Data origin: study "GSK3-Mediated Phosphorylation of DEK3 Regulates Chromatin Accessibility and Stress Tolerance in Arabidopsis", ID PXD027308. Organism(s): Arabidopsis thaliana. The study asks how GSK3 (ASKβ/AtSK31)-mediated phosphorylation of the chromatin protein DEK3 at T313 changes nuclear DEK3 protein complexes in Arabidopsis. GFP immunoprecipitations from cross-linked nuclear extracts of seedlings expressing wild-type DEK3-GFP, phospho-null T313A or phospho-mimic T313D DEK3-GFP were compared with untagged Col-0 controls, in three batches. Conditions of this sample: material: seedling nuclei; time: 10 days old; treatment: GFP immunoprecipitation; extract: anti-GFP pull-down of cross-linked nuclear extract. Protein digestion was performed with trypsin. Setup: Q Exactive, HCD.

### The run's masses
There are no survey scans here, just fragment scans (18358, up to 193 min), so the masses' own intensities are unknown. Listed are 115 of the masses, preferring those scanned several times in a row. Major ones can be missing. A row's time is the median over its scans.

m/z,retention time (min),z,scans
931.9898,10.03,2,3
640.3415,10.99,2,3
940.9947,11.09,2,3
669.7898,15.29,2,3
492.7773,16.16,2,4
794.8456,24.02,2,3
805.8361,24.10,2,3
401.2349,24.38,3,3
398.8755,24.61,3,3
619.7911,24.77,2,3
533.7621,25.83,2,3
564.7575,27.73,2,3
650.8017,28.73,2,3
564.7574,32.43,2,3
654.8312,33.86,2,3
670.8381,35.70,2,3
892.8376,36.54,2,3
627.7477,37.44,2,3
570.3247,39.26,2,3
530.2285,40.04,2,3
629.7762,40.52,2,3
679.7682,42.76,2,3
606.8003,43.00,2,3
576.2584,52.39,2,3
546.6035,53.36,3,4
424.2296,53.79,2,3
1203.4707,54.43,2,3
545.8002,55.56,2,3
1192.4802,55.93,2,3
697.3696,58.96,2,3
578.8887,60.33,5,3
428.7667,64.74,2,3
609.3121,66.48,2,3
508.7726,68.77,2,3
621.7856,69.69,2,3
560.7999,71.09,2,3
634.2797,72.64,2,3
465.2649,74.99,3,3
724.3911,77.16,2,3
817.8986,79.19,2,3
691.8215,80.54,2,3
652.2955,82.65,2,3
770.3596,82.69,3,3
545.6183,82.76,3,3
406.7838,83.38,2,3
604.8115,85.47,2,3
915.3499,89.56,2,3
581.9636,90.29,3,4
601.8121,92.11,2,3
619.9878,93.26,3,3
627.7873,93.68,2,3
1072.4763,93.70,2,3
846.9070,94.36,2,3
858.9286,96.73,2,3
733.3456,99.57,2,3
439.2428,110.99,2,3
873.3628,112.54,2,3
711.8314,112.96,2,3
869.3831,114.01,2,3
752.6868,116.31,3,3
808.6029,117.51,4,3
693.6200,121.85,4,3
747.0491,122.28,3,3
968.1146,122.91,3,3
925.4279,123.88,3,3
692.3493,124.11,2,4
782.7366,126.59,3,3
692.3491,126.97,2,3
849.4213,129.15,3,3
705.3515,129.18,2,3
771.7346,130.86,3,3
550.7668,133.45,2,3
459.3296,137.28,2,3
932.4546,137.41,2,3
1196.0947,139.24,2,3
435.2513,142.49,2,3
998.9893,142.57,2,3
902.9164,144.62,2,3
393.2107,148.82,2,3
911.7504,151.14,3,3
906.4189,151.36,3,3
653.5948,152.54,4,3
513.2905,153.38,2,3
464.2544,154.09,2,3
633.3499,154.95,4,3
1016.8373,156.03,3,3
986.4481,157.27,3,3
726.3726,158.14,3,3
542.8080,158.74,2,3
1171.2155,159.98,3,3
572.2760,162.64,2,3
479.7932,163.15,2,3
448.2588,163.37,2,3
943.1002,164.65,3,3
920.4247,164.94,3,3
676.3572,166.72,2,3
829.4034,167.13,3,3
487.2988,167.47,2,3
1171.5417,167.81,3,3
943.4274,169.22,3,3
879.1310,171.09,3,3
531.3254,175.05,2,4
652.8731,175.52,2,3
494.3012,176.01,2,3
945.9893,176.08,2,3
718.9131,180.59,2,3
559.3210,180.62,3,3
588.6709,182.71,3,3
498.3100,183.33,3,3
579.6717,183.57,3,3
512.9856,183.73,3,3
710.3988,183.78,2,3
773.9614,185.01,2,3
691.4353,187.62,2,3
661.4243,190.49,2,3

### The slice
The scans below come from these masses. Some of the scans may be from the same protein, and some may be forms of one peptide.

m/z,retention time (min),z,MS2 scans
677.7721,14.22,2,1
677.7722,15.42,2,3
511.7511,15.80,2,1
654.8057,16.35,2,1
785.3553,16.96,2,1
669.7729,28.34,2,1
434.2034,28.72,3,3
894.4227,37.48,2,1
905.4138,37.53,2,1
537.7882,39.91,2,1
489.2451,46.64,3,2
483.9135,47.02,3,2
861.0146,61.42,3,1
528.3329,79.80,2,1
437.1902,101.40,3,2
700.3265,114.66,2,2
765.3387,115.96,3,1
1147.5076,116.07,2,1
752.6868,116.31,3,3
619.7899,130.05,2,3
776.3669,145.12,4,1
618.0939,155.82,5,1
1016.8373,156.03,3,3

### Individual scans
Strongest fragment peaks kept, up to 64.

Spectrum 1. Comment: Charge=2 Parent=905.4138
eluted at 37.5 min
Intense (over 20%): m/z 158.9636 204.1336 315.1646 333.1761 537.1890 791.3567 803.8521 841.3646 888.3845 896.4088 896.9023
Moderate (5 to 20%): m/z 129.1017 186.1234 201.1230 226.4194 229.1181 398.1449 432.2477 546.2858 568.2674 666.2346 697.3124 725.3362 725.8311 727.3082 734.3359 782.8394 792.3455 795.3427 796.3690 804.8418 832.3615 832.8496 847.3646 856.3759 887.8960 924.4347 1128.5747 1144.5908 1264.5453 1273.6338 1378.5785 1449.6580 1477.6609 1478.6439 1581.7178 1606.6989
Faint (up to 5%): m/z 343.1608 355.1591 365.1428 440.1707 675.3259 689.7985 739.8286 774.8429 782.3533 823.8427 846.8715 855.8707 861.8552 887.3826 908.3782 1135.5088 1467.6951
Ranked matches: {"VENGDENKQVENVEGK plus a sodium ion in place of a proton (+21.982 Da), site not determined": "90%"}
Fragment matches: 129.1017: y1-18 | 186.1234: y2-18 | 201.1230: a2 | 204.1336: y2 | 229.1181: b2 | 315.1646: a3 | 333.1761: y3 | 343.1608: b3 | 432.2477: y4 | 537.1890: b5 | 546.2858: y5 | 666.2346: b6 | 675.3259: y6 | 689.7985: b12^2 | 697.3124: y12-17^2 | 725.3362: y13-18^2 | 725.8311: y13-17^2 | 734.3359: y13^2 | 782.3533: y14-18^2 | 782.8394: y14-17^2 | 791.3567: y14^2 | 795.3427: b14-17^2 | 803.8521: b14^2 | 823.8427: b15-17^2 | 832.3615: b15^2 | 846.8715: y15-18^2 | 847.3646: y15-17^2 | 855.8707: y15^2 | 896.4088: p-18^2 | 896.9023: p-17^2 | 908.3782: b8 | 1135.5088: b10 | 1144.5908: y10 | 1264.5453: b11 | 1273.6338: y11 | 1378.5785: b12 | 1449.6580: y13-18 | 1467.6951: y13 | 1477.6609: b13 | 1581.7178: y14 | 1606.6989: b14

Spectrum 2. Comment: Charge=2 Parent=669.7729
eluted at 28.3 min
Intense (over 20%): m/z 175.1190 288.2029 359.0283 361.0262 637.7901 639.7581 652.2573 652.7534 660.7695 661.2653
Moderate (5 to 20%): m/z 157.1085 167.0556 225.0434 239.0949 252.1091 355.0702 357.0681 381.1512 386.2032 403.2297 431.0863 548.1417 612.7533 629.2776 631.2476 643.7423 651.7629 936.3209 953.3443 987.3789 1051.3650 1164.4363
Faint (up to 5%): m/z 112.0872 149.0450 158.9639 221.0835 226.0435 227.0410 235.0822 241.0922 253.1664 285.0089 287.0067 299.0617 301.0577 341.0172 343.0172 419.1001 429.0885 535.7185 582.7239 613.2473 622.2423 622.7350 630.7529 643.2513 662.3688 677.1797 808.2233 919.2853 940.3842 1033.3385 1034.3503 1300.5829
Ranked matches: {"NHEEEMKDLR + a calcium ion in place of two protons (+37.947 Da) (site open)": "90%"}
Fragment matches: 112.0872: Imm-R-17 | 157.1085: y1-18 | 175.1190: y1 | 235.0822: b2-17 | 252.1091: b2 | 288.2029: y2 | 381.1512: b3 | 386.2032: y3-17 | 403.2297: y3 | 548.1417: b4 | 582.7239: b9^2 | 612.7533: y9^2 | 660.7695: p-18^2 | 661.2653: p-17^2 | 662.3688: y5 | 677.1797: b5 | 808.2233: b6 | 919.2853: b7-17 | 936.3209: b7 | 940.3842: y7-18 | 1033.3385: b8-18 | 1034.3503: b8-18 13C | 1164.4363: b9

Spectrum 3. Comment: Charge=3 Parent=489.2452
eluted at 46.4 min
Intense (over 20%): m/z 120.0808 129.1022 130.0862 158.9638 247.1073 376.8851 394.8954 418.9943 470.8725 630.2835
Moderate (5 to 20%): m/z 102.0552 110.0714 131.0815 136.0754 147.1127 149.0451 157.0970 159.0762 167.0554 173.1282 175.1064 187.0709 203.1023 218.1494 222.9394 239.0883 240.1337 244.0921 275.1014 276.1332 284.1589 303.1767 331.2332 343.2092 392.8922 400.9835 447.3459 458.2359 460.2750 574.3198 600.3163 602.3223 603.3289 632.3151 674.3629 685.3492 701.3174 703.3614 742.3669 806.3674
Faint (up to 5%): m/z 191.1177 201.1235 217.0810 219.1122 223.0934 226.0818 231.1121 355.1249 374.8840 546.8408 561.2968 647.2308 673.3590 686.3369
Ranked matches: {"TTSLEKPSEAM(ox)AGK": "60%", "another sequence or form": "40%"}
Fragment matches: 102.0552: Imm-E | 129.1022: y1-18 | 130.0862: y1-17 | 147.1127: y1 | 175.1064: a2 | 203.1023: b2 | 600.3163: y12-64^2 | 632.3151: y12^2 | 806.3674: y8

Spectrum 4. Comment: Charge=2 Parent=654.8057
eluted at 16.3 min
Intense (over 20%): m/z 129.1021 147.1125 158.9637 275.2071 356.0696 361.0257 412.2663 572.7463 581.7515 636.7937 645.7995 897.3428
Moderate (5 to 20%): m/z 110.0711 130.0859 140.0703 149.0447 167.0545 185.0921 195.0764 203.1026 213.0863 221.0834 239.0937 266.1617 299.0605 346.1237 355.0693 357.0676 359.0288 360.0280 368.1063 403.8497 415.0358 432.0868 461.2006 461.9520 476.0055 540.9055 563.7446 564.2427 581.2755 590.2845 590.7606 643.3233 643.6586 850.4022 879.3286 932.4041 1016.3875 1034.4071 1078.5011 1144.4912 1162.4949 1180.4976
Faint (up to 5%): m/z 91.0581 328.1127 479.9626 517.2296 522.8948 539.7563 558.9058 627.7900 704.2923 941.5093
Ranked matches: {"ETDITEADHKK plus a sodium ion in place of a proton (+21.982 Da), site not determined": "90%"}
Fragment matches: 110.0711: Imm-H | 129.1021: y1-18 | 130.0859: y1-17 | 147.1125: y1 | 203.1026: a2 | 213.0863: b2-18 | 266.1617: internal HK | 275.2071: y2 | 328.1127: b3-18 | 346.1237: b3 | 412.2663: y3 | 539.7563: y9^2 | 572.7463: b10-18^2 | 581.2755: y10-18^2 | 581.7515: b10^2 | 590.2845: y10^2 | 645.7995: p-18^2 | 850.4022: y7 | 879.3286: b8-18 | 897.3428: b8 | 1016.3875: b9-18 | 1034.4071: b9 | 1144.4912: b10-18 | 1162.4949: b10

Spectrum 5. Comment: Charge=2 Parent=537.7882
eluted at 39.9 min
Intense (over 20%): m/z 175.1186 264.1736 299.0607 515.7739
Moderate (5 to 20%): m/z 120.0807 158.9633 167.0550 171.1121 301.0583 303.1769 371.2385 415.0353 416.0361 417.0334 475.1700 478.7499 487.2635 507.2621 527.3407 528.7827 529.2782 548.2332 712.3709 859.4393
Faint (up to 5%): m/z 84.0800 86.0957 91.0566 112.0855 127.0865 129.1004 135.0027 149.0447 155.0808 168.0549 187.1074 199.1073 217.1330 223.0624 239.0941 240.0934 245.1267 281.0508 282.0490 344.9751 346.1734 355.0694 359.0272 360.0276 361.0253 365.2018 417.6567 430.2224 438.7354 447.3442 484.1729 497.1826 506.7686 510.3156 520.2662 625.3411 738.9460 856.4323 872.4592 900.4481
Ranked matches: {"TPFSDRPVR": "99%"}
Fragment matches: 112.0855: Imm-R-17 | 120.0807: Imm-F | 171.1121: a2 | 175.1186: y1 | 199.1073: b2 | 264.1736: y4^2 | 346.1734: b3 | 365.2018: y6^2 | 371.2385: y3 | 430.2224: y7-17^2 | 438.7354: y7^2 | 478.7499: y8-17^2 | 487.2635: y8^2 | 510.3156: y4-17 | 527.3407: y4 | 528.7827: p-18^2 | 529.2782: p-17^2 | 548.2332: b5 | 625.3411: y5-17 | 712.3709: y6-17 | 859.4393: y7-17 | 872.4592: a8 | 900.4481: b8

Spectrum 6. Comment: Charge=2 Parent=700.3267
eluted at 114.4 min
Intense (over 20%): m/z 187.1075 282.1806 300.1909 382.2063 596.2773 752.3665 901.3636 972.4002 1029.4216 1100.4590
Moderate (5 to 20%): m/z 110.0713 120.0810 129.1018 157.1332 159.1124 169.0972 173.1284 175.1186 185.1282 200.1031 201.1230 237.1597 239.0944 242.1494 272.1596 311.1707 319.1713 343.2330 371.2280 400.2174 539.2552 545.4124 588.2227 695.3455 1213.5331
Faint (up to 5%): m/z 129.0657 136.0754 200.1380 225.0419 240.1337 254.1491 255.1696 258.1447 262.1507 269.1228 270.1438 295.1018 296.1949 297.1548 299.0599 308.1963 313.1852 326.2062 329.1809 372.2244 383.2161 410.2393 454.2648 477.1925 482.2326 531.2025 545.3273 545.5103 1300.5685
Ranked matches: {"VSLAGAC[+45.9877]GVGGYGSR": "90%"}
Fragment matches: 129.0657: internal AG | 136.0754: Imm-Y | 157.1332: internal LA-28 | 159.1124: a2 | 169.0972: b2-18 | 173.1284: internal SL-28 | 175.1186: y1 | 185.1282: internal LA | 187.1075: b2 | 200.1031: internal AGA | 201.1230: internal SL | 242.1494: internal LAG | 254.1491: internal SLA-18 | 262.1507: y2 | 272.1596: internal SLA | 282.1806: b3-18 | 300.1909: b3 | 313.1852: internal LAGA | 319.1713: y3 | 329.1809: internal SLAG | 343.2330: a4 | 371.2280: b4 | 410.2393: b5-18 | 482.2326: y4 | 539.2552: y5 | 596.2773: y6 | 695.3455: y7 | 752.3665: y8 | 901.3636: y9 | 972.4002: y10 | 1029.4216: y11 | 1100.4590: y12 | 1213.5331: y13 | 1300.5685: y14

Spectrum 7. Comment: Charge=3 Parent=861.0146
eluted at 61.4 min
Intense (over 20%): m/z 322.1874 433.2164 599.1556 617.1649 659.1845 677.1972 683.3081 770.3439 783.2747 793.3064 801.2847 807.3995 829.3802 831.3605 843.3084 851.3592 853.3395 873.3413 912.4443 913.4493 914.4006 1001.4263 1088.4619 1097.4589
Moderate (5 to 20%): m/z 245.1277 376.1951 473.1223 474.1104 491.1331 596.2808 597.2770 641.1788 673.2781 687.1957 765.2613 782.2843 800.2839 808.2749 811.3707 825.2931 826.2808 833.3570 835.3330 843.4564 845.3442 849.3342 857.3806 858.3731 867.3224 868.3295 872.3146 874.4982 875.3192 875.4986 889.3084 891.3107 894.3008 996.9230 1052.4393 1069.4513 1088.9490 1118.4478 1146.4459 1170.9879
Ranked matches: {"AAFGGSGGRGS(ph)SSGGGYSSGSSSYGSGGR": "25%", "AAFGGSGGRGSS(ph)SGGGYSSGSSSYGSGGR": "25%", "AAFGGSGGRGSSS(ph)GGGYSSGSSSYGSGGR": "25%", "AAFGGS(ph)GGRGSSSGGGYSSGSSSYGSGGR": "10%", "another sequence or form": "15%"}
Fragment matches for the leading candidate: 376.1951: y4 | 433.2164: y5 | 596.2808: y6 | 683.3081: y7 | 770.3439: y8 | 857.3806: y9 | 914.4006: y10 | 996.9230: y23-98^2 | 1001.4263: y11 | 1088.4619: y12 | 1097.4589: y26-98^2 | 1146.4459: y26^2 | 1170.9879: y27-98^2

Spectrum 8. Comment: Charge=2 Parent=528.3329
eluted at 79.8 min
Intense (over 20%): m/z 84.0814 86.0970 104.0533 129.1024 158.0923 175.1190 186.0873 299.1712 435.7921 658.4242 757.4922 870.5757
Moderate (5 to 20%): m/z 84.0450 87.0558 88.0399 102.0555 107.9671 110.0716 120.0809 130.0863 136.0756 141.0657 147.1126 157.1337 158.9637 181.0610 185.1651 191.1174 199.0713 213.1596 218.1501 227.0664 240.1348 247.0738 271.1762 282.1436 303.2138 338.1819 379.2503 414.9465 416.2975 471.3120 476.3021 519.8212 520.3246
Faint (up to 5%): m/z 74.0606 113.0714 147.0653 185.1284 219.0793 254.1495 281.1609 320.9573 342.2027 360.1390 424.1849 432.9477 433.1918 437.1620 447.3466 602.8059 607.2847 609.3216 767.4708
Ranked matches: {"NAIVEILKR": "99%"}
Fragment matches: 84.0450: Imm-E-18 | 84.0814: Imm-K-17 | 86.0970: Imm-L/I | 87.0558: a1 | 102.0555: Imm-E | 157.1337: internal AI-28 | 158.0923: a2 | 175.1190: y1 | 185.1284: internal AI | 185.1651: internal IV-28 | 186.0873: b2 | 213.1596: internal IV | 271.1762: a3 | 281.1609: b3-18 | 282.1436: b3-17 | 299.1712: b3 | 303.2138: y2 | 342.2027: internal IVE | 379.2503: y6^2 | 416.2975: y3 | 435.7921: y7^2 | 471.3120: y8^2 | 519.8212: p-17^2 | 520.3246: p-17^2 13C | 658.4242: y5 | 757.4922: y6 | 870.5757: y7

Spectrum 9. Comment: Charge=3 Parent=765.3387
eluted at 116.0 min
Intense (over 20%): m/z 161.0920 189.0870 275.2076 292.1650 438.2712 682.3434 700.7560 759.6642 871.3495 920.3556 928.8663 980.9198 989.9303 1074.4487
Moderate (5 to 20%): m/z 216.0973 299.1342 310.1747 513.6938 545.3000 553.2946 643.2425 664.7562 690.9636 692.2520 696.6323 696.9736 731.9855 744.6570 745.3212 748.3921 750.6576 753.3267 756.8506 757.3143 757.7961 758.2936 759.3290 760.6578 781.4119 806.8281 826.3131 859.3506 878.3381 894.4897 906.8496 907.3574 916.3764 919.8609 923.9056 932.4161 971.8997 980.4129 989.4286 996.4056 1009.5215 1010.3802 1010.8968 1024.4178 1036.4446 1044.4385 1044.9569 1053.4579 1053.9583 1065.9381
Ranked matches: {"TSQNSELNNMQDLVEDYKK with a potassium ion in place of a proton (+37.956 Da) (unlocalised)": "90%"}
Fragment matches: 161.0920: a2 | 189.0870: b2 | 216.0973: internal SQ | 275.2076: y2 | 292.1650: internal YK | 299.1342: b3-18 | 438.2712: y3 | 553.2946: y4 | 682.3434: y5 | 759.3290: p-18^3 | 759.6642: p-17^3 | 781.4119: y6 | 894.4897: y7 | 923.9056: y15-17^2 | 932.4161: y15^2 | 980.4129: y16-18^2 | 980.9198: y16-17^2 | 989.4286: y16^2 | 989.9303: y16^2 13C | 1009.5215: y8 | 1044.4385: y17-18^2 | 1044.9569: y17-17^2 | 1053.4579: y17^2 | 1053.9583: y17^2 13C | 1065.9381: b18-17^2 | 1074.4487: b18^2

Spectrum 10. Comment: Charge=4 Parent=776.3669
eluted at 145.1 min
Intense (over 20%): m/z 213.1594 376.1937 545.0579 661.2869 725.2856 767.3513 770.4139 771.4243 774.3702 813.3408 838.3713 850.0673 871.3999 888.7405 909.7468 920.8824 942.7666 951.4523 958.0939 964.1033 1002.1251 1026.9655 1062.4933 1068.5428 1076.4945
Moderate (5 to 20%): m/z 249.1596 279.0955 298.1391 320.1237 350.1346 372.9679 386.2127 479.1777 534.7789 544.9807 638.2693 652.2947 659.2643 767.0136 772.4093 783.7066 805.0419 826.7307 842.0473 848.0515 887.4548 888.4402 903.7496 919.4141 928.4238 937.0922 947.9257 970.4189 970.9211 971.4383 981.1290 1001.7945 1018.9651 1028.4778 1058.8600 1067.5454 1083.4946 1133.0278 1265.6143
Ranked matches: no reliable match

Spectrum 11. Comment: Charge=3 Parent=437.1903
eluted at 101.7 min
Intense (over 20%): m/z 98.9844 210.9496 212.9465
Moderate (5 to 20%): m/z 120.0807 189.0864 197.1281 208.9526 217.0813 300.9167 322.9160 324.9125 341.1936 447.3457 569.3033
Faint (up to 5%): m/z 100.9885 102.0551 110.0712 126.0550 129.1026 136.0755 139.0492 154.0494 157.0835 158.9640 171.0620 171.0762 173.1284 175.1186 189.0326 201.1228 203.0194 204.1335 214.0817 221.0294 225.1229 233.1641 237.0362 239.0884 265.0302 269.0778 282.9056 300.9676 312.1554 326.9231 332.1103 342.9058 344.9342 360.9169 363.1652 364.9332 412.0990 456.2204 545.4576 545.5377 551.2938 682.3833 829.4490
Ranked matches: {"SEDC[+45.9877]FILDHGK": "90%"}
Fragment matches: 102.0551: Imm-E | 110.0712: Imm-H | 120.0807: Imm-F | 129.1026: y1-18 | 189.0864: a2 | 204.1335: y2 | 217.0813: b2 | 332.1103: b3 | 341.1936: y3 | 456.2204: y4 | 551.2938: y5-18 | 569.3033: y5 | 682.3833: y6 | 829.4490: y7

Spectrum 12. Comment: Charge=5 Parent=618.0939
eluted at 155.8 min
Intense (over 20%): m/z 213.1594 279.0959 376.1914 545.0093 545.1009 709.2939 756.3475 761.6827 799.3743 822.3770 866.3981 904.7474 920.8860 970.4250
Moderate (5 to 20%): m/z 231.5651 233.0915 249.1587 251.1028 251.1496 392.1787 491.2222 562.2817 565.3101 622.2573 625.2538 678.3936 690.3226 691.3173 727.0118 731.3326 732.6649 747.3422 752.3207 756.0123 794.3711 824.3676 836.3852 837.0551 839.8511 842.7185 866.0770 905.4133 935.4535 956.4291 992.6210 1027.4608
Ranked matches: {"VLYDAEISQIHQSVTDTNVILSMDNSR with a calcium ion in place of two protons (+37.947 Da); the site is not settled": "90%"}
Fragment matches: 213.1594: b2 | 251.1028: internal YD-28 | 251.1496: internal IH | 279.0959: internal YD | 376.1914: y3 | 392.1787: internal LYD | 491.2222: y4 | 562.2817: b5 | 622.2573: y5 | 691.3173: b6 | 709.2939: y6 | 732.6649: y19^3 | 752.3207: y13^2 | 761.6827: y20^3 | 799.3743: y21^3 | 822.3770: y7 | 836.3852: y15-18^2 | 866.0770: y23^3 | 935.4535: y8

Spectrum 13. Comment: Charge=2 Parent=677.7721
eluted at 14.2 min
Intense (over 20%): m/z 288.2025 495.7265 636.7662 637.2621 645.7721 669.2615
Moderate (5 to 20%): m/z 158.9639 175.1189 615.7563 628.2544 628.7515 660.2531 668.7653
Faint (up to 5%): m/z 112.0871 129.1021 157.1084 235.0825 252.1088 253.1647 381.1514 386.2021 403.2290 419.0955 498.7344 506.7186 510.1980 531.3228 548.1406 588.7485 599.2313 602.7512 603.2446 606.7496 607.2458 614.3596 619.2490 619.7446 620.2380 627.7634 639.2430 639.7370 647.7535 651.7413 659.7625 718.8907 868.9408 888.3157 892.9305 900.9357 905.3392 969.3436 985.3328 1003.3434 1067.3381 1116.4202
Against scan 2, the neutral mass is about 16.00 Da heavier. Recurring here: that scan's b2, b3, y1, y2 and y3.
Ranked matches: {"NHEEEM(ox)KDLR with a calcium ion in place of two protons (+37.947 Da) (unlocalised)": "90%"}
Fragment matches: 112.0871: Imm-R-17 | 157.1084: y1-18 | 175.1189: y1 | 235.0825: b2-17 | 252.1088: b2 | 288.2025: y2 | 381.1514: b3 | 386.2021: y3-17 | 403.2290: y3 | 510.1980: b4 | 531.3228: y4 | 614.3596: y5-64 | 645.7721: p-64^2 | 668.7653: p-18^2 | 669.2615: p-17^2 | 888.3157: b7-64 | 1003.3434: b8-64 | 1067.3381: b8 | 1116.4202: b9-64

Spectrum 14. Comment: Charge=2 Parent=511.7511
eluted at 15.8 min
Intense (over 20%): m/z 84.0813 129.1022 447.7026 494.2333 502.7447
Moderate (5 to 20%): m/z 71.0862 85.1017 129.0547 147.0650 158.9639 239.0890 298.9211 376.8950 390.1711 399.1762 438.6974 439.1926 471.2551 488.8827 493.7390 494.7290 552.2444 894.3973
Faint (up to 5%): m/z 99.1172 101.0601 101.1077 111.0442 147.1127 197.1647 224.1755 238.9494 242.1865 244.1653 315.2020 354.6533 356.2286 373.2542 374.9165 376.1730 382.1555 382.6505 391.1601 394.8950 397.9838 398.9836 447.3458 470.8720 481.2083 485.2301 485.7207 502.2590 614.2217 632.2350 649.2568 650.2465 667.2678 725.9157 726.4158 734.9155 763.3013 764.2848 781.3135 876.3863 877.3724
Ranked matches: no reliable match

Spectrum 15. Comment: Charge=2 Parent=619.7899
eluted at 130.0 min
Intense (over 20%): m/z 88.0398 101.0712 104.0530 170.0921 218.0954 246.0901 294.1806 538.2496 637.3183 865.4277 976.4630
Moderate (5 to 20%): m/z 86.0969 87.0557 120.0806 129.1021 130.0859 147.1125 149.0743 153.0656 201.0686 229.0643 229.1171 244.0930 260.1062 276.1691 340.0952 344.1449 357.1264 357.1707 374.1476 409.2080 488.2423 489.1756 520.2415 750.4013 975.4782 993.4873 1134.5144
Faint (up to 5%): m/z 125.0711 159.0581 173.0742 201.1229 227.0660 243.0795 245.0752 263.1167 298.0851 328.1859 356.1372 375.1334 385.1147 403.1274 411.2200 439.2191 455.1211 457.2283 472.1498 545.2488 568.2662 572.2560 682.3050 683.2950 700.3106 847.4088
Ranked matches: {"NMQDLVEDFK": "99%"}
Fragment matches: 86.0969: Imm-L/I | 87.0557: a1 | 88.0398: Imm-D | 101.0712: Imm-Q | 104.0530: Imm-M | 120.0806: Imm-F | 129.1021: y1-18 | 130.0859: y1-17 | 147.1125: y1 | 201.1229: internal DL-28 | 218.0954: a2 | 227.0660: internal ED-18 | 229.0643: b2-17 | 229.1171: internal DL | 244.0930: internal QD | 245.0752: internal ED | 246.0901: b2 | 260.1062: internal MQ | 276.1691: y2-18 | 294.1806: y2 | 328.1859: internal DLV | 344.1449: internal VED | 356.1372: b3-18 | 374.1476: b3 | 375.1334: internal MQD | 409.2080: y3 | 457.2283: internal DLVE | 472.1498: b4-17 | 488.2423: y8-18^2 | 489.1756: b4 | 520.2415: y4-18 | 538.2496: y4 | 637.3183: y5 | 750.4013: y6 | 865.4277: y7 | 975.4782: y8-18 | 976.4630: y8-17 | 993.4873: y8

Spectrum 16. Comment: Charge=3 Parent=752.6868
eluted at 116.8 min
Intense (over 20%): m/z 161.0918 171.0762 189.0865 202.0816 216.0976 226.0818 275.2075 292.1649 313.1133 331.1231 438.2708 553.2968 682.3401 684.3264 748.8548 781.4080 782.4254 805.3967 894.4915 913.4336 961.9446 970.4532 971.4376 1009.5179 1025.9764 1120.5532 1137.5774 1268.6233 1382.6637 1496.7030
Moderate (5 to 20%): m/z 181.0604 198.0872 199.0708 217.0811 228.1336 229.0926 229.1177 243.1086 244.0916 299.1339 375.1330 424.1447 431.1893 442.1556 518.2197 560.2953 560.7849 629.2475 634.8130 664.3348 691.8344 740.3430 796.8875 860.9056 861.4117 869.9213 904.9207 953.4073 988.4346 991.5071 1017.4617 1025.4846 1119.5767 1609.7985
Against scan 9, this peptide measures about 37.96 Da lighter. Recurring here: that scan's b2, y2, y3, y4, y5, y6, y7 and y8. Shifted by that mass, divided by the ion's charge: scan 9's y15^2 to 913.4336, y16^2 to 970.4532.
Ranked matches: {"TSQNSELNNMQDLVEDYKK": "99%"}
Fragment matches: 161.0918: a2 | 171.0762: b2-18 | 189.0865: b2 | 198.0872: internal SQ-18 | 199.0708: internal SE-18 | 202.0816: internal NS | 216.0976: internal SQ | 217.0811: internal SE | 228.1336: internal LN | 229.0926: internal NN | 229.1177: internal DL | 243.1086: internal QN | 244.0916: internal QD | 275.2075: y2 | 292.1649: internal YK | 299.1339: b3-18 | 313.1133: internal NSE-18 | 331.1231: internal NSE | 375.1330: internal MQD | 431.1893: b4 | 438.2708: y3 | 518.2197: b5 | 553.2968: y4 | 560.7849: y9-17^2 | 629.2475: b6-18 | 634.8130: y10^2 | 664.3348: y5-18 | 682.3401: y5 | 691.8344: y11^2 | 740.3430: y12-17^2 | 748.8548: y12^2 | 781.4080: y6 | 796.8875: y13-17^2 | 805.3967: y13^2 | 860.9056: y14-18^2 | 861.4117: y14-17^2 | 869.9213: y14^2 | 894.4915: y7 | 904.9207: y15-17^2 | 913.4336: y15^2 | 961.9446: y16-17^2 | 970.4532: y16^2 | 988.4346: b9 | 991.5071: y8-18 | 1009.5179: y8 | 1025.4846: y17-18^2 | 1025.9764: y17-17^2 | 1119.5767: y9-18 | 1120.5532: y9-17 | 1137.5774: y9 | 1268.6233: y10 | 1382.6637: y11 | 1496.7030: y12 | 1609.7985: y13

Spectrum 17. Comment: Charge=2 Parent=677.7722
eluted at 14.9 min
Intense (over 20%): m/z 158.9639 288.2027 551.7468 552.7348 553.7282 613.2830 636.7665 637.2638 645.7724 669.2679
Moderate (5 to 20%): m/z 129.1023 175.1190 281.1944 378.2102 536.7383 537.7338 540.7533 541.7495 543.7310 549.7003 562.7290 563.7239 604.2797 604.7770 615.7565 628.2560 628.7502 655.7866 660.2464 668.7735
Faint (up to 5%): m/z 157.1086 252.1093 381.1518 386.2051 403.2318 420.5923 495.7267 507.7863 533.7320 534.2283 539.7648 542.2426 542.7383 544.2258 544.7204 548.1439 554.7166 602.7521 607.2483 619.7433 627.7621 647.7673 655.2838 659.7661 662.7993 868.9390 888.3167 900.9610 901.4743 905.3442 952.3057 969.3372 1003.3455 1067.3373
Ranked matches: {"NHEEEM(ox)KDLR and a calcium ion in place of two protons (+37.947 Da), position not fixed by the fragments": "40%", "another sequence or form": "60%"}
Fragment matches: 157.1086: y1-18 | 175.1190: y1 | 252.1093: b2 | 288.2027: y2 | 381.1518: b3 | 386.2051: y3-17 | 403.2318: y3 | 548.1439: b4 | 645.7724: p-64^2 | 668.7735: p-18^2 | 669.2679: p-17^2 | 888.3167: b7-64 | 952.3057: b7 | 1003.3455: b8-64 | 1067.3373: b8

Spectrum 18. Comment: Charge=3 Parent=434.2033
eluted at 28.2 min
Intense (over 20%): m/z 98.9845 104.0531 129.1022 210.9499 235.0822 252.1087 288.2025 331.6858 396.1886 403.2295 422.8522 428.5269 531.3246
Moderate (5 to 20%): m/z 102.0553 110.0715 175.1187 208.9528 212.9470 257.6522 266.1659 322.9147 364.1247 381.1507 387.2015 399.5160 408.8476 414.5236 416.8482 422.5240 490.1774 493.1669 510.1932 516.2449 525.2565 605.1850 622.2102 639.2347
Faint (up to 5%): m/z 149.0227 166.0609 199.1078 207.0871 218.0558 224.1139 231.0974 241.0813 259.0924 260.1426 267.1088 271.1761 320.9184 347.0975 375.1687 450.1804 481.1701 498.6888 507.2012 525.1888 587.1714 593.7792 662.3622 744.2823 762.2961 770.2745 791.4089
Relative to scan 2, this peptide measures about 37.94 Da lighter. Shared peaks include that scan's b2, b3, y1, y2, y3 and y5. Shifted by that mass, divided by the ion's charge: scan 2's b4 to 510.1932, b5 to 639.2347, b6 to 770.2745, y9^2 to 593.7792.
Ranked matches: {"NHEEEMKDLR": "99%"}
Fragment matches: 102.0553: Imm-E | 104.0531: Imm-M | 110.0715: Imm-H | 175.1187: y1 | 224.1139: a2 | 231.0974: internal EE-28 | 235.0822: b2-17 | 241.0813: internal EE-18 | 252.1087: b2 | 257.6522: y4-17^2 | 259.0924: internal EE | 260.1426: internal MK | 266.1659: y4^2 | 267.1088: internal HE | 271.1761: y2-17 | 288.2025: y2 | 331.6858: y5^2 | 364.1247: b3-17 | 375.1687: internal MKD | 381.1507: b3 | 387.2015: y6-18^2 | 396.1886: y9^3 | 403.2295: y3 | 428.5269: p-17^3 | 493.1669: b4-17 | 498.6888: b8-17^2 | 507.2012: b8^2 | 510.1932: b4 | 516.2449: y8-18^2 | 531.3246: y4 | 593.7792: y9^2 | 622.2102: b5-17 | 639.2347: b5 | 662.3622: y5 | 770.2745: b6 | 791.4089: y6

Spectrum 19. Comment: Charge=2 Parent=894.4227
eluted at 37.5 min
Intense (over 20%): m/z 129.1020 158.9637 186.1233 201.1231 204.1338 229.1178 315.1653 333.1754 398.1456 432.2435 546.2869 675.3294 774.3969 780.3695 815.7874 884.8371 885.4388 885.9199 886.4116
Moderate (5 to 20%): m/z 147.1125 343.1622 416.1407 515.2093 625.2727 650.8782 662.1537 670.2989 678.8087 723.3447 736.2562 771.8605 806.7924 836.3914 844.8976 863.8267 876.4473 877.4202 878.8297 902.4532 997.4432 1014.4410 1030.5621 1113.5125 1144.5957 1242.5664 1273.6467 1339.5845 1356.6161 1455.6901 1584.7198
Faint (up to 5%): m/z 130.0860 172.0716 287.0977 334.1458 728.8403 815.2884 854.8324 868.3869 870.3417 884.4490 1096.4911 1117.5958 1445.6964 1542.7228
Against scan 1, the neutral mass is about 21.98 Da lighter. Recurring here: scan 1's b3, y2, y3, y4, y5, y6, y10 and y11. Moved by the same mass, divided by the ion's charge: scan 1's b5 to 515.2093, b10 to 1113.5125, b11 to 1242.5664, b12 to 1356.6161, b12^2 to 678.8087.
Ranked matches: {"VENGDENKQVENVEGK": "99%"}
Fragment matches: 129.1020: y1-18 | 130.0860: y1-17 | 147.1125: y1 | 172.0716: internal NG | 186.1233: y2-18 | 201.1231: a2 | 204.1338: y2 | 229.1178: b2 | 287.0977: internal NGD | 315.1653: a3 | 333.1754: y3 | 343.1622: b3 | 416.1407: internal ENGD | 432.2435: y4 | 515.2093: b5 | 546.2869: y5 | 670.2989: b12-17^2 | 675.3294: y6 | 678.8087: b12^2 | 723.3447: y13^2 | 771.8605: y14-17^2 | 774.3969: y7 | 780.3695: y14^2 | 836.3914: y15-17^2 | 844.8976: y15^2 | 868.3869: b8-18 | 884.4490: y8-18 | 885.4388: y8-17 | 885.9199: p-17^2 | 902.4532: y8 | 1014.4410: b9 | 1030.5621: y9 | 1096.4911: b10-17 | 1113.5125: b10 | 1144.5957: y10 | 1242.5664: b11 | 1273.6467: y11 | 1339.5845: b12-17 | 1356.6161: b12 | 1445.6964: y13 | 1455.6901: b13 | 1542.7228: y14-17 | 1584.7198: b14

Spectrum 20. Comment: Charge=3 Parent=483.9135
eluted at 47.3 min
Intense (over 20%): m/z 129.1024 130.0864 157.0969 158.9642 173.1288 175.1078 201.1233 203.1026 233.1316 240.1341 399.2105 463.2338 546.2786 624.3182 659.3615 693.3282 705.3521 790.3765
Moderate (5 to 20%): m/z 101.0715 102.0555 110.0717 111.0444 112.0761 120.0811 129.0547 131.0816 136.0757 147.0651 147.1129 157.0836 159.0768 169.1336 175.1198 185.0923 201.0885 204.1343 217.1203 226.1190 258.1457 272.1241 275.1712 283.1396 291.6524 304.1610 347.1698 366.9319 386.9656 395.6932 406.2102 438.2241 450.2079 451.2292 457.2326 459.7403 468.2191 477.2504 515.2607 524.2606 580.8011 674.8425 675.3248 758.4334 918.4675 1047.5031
Ranked matches: {"TTSLEKPSEAMAGK": "99%"}
Fragment matches: 102.0555: Imm-E | 129.1024: y1-18 | 130.0864: y1-17 | 147.1129: y1 | 173.1288: internal SL-28 | 175.1078: a2 | 185.0923: b2-18 | 201.0885: internal EA | 201.1233: internal SL | 203.1026: b2 | 204.1343: y2 | 258.1457: y3-17 | 272.1241: b3-18 | 275.1712: y3 | 347.1698: y7^2 | 395.6932: y8^2 | 406.2102: y4 | 451.2292: y9-17^2 | 459.7403: y9^2 | 477.2504: y5 | 515.2607: y10-18^2 | 524.2606: y10^2 | 580.8011: y11^2 | 624.3182: y12^2 | 674.8425: y13^2 | 693.3282: y7 | 790.3765: y8 | 918.4675: y9 | 1047.5031: y10

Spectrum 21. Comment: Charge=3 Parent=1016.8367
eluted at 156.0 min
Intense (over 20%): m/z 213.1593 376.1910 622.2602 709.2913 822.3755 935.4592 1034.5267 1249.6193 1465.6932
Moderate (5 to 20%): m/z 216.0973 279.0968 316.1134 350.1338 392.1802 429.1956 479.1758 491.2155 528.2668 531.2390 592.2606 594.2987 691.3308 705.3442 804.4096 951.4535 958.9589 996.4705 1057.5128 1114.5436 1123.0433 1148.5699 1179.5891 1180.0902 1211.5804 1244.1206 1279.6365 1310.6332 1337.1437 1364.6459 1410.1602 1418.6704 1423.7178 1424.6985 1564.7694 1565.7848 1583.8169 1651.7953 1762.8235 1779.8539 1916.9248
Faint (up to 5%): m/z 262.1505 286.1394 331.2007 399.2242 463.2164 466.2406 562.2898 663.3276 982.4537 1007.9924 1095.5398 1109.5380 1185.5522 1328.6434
Compared with scan 12, this peptide measures about 37.94 Da lighter. Shared peaks include scan 12's b5, b6, y3, y4, y5, y6, y7 and y8.
Ranked matches: {"VLYDAEISQIHQSVTDTNVILSMDNSR": "99%"}
Fragment matches: 213.1593: b2 | 216.0973: internal SQ | 262.1505: y2 | 279.0968: internal YD | 316.1134: internal DAE | 350.1338: internal YDA | 376.1910: y3 | 392.1802: internal LYD | 429.1956: internal DAEI | 463.2164: internal LYDA | 466.2406: internal SQIH | 479.1758: internal YDAE | 491.2155: y4 | 562.2898: b5 | 622.2602: y5 | 691.3308: b6 | 709.2913: y6 | 804.4096: b7 | 822.3755: y7 | 935.4592: y8 | 958.9589: y17^2 | 1007.9924: b18^2 | 1034.5267: y9 | 1057.5128: b19^2 | 1114.5436: y20-17^2 | 1123.0433: y20^2 | 1148.5699: y10 | 1179.5891: y21^2 | 1180.0902: y21^2 13C | 1244.1206: y22^2 | 1249.6193: y11 | 1279.6365: b23^2 | 1328.6434: b24-17^2 | 1337.1437: b24^2 | 1364.6459: y12 | 1410.1602: y25-17^2 | 1418.6704: y25^2 | 1465.6932: y13 | 1564.7694: y14 | 1565.7848: b14-18 | 1583.8169: b14 | 1651.7953: y15 | 1762.8235: y16-17 | 1779.8539: y16 | 1916.9248: y17

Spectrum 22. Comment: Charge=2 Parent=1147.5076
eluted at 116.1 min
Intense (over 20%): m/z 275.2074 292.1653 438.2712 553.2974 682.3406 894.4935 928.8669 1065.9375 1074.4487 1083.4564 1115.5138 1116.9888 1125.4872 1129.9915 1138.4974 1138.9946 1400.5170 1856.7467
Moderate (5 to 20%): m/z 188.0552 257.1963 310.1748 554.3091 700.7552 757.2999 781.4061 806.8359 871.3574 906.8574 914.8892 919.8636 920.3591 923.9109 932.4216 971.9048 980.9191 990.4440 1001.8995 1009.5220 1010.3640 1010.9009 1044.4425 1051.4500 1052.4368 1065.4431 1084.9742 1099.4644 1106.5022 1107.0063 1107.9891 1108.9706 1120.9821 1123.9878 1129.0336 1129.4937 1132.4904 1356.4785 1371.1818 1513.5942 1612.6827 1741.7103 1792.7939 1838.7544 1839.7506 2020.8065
The same neutral mass as scan 9, in a different charge state and at about the same time. The peaks in common include scan 9's y2, y3, y4, y5, y6, y7, y8 and y15^2.
Ranked matches: {"TSQNSELNNMQDLVEDYKK, carrying a potassium ion in place of a proton (+37.956 Da) at an undetermined site": "90%"}
Fragment matches: 257.1963: y2-18 | 275.2074: y2 | 292.1653: internal YK | 438.2712: y3 | 553.2974: y4 | 682.3406: y5 | 781.4061: y6 | 894.4935: y7 | 932.4216: y15^2 | 980.9191: y16-17^2 | 1009.5220: y8 | 1065.4431: b18-18^2 | 1065.9375: b18-17^2 | 1074.4487: b18^2 | 1138.4974: p-18^2 | 1138.9946: p-17^2 | 1400.5170: b12 | 1513.5942: b13 | 1612.6827: b14 | 1741.7103: b15 | 1856.7467: b16

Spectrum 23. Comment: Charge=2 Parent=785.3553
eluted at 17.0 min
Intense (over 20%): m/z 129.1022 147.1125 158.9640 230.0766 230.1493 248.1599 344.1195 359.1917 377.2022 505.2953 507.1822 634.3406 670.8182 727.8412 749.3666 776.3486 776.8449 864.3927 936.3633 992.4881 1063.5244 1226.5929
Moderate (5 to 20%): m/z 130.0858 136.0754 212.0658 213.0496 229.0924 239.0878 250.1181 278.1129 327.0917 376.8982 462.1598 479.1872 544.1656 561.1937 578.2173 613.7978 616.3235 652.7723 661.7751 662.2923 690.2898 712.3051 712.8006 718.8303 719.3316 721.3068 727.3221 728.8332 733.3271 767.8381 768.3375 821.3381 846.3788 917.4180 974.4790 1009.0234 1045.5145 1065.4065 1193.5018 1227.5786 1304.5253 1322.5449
Ranked matches: {"DNNYAKDDEKETK": "99%"}
Fragment matches: 129.1022: y1-18 | 130.0858: y1-17 | 136.0754: Imm-Y | 147.1125: y1 | 212.0658: b2-18 | 213.0496: b2-17 | 229.0924: internal NN | 230.0766: b2 | 230.1493: y2-18 | 248.1599: y2 | 250.1181: internal NY-28 | 278.1129: internal NY | 327.0917: b3-17 | 344.1195: b3 | 359.1917: y3-18 | 377.2022: y3 | 479.1872: a4 | 505.2953: y4 | 507.1822: b4 | 561.1937: b5-17 | 578.2173: b5 | 613.7978: y10^2 | 616.3235: y5-18 | 634.3406: y5 | 652.7723: b11-18^2 | 661.7751: b11^2 | 670.8182: y11^2 | 712.3051: b12^2 | 712.8006: b12^2 13C | 718.8303: y12-18^2 | 719.3316: y12-17^2 | 727.8412: y12^2 | 749.3666: y6 | 776.3486: p-18^2 | 776.8449: p-17^2 | 821.3381: b7 | 846.3788: y7-18 | 864.3927: y7 | 936.3633: b8 | 974.4790: y8-18 | 992.4881: y8 | 1045.5145: y9-18 | 1063.5244: y9 | 1065.4065: b9 | 1193.5018: b10 | 1226.5929: y10 | 1304.5253: b11-18 | 1322.5449: b11

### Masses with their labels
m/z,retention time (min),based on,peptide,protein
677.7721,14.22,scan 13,"NHEEEM(ox)KDLR and a calcium ion in place of two protons (+37.947 Da), position not fixed by the fragments",-
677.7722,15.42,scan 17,NHEEEM(ox)KDLR with a calcium ion in place of two protons (+37.947 Da) (unlocalised) (only a guess),-
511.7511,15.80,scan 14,unknown,-
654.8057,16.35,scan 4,"ETDITEADHKK plus a sodium ion in place of a proton (+21.982 Da), site not determined",DEK3
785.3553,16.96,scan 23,DNNYAKDDEKETK,DEK3
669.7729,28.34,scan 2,NHEEEMKDLR with a calcium ion in place of two protons (+37.947 Da) (unlocalised),-
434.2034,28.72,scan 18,NHEEEMKDLR,-
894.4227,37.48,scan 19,VENGDENKQVENVEGK,DEK3
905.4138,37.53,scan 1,"VENGDENKQVENVEGK and a sodium ion in place of a proton (+21.982 Da), position not fixed by the fragments",DEK3
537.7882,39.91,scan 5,TPFSDRPVR,DEK3
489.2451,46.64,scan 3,TTSLEKPSEAM(ox)AGK (uncertain),"DEK3, if the peptide is right"
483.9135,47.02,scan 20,TTSLEKPSEAMAGK,DEK3
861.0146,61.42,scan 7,AAFGGSGGRGS(ph)SSGGGYSSGSSSYGSGGR (site uncertain),-
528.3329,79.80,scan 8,NAIVEILKR,DEK3
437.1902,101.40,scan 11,SEDC[+45.9877]FILDHGK,-
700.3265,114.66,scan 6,VSLAGAC[+45.9877]GVGGYGSR,-
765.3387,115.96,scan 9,TSQNSELNNMQDLVEDYKK with a potassium ion in place of a proton (+37.956 Da) (unlocalised),-
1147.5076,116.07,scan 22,TSQNSELNNMQDLVEDYKK with a potassium ion in place of a proton (+37.956 Da) (unlocalised),-
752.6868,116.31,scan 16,TSQNSELNNMQDLVEDYKK,-
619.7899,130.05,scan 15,NMQDLVEDFK,-
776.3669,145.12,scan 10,unknown,-
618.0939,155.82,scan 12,"VLYDAEISQIHQSVTDTNVILSMDNSR, carrying a calcium ion in place of two protons (+37.947 Da) at an undetermined site",-
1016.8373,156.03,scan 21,VLYDAEISQIHQSVTDTNVILSMDNSR,-

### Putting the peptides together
- Scans 1, 4, 5, 8, 19, 20 and 23: 6 peptides of DEK domain-containing chromatin-associated protein 3 (DEK3, Q9SUA1). These scans cover residues 16-29, 134-157, 200-215, 313-321 and 684-692 of its 763 residues. Scan 3 may belong here too.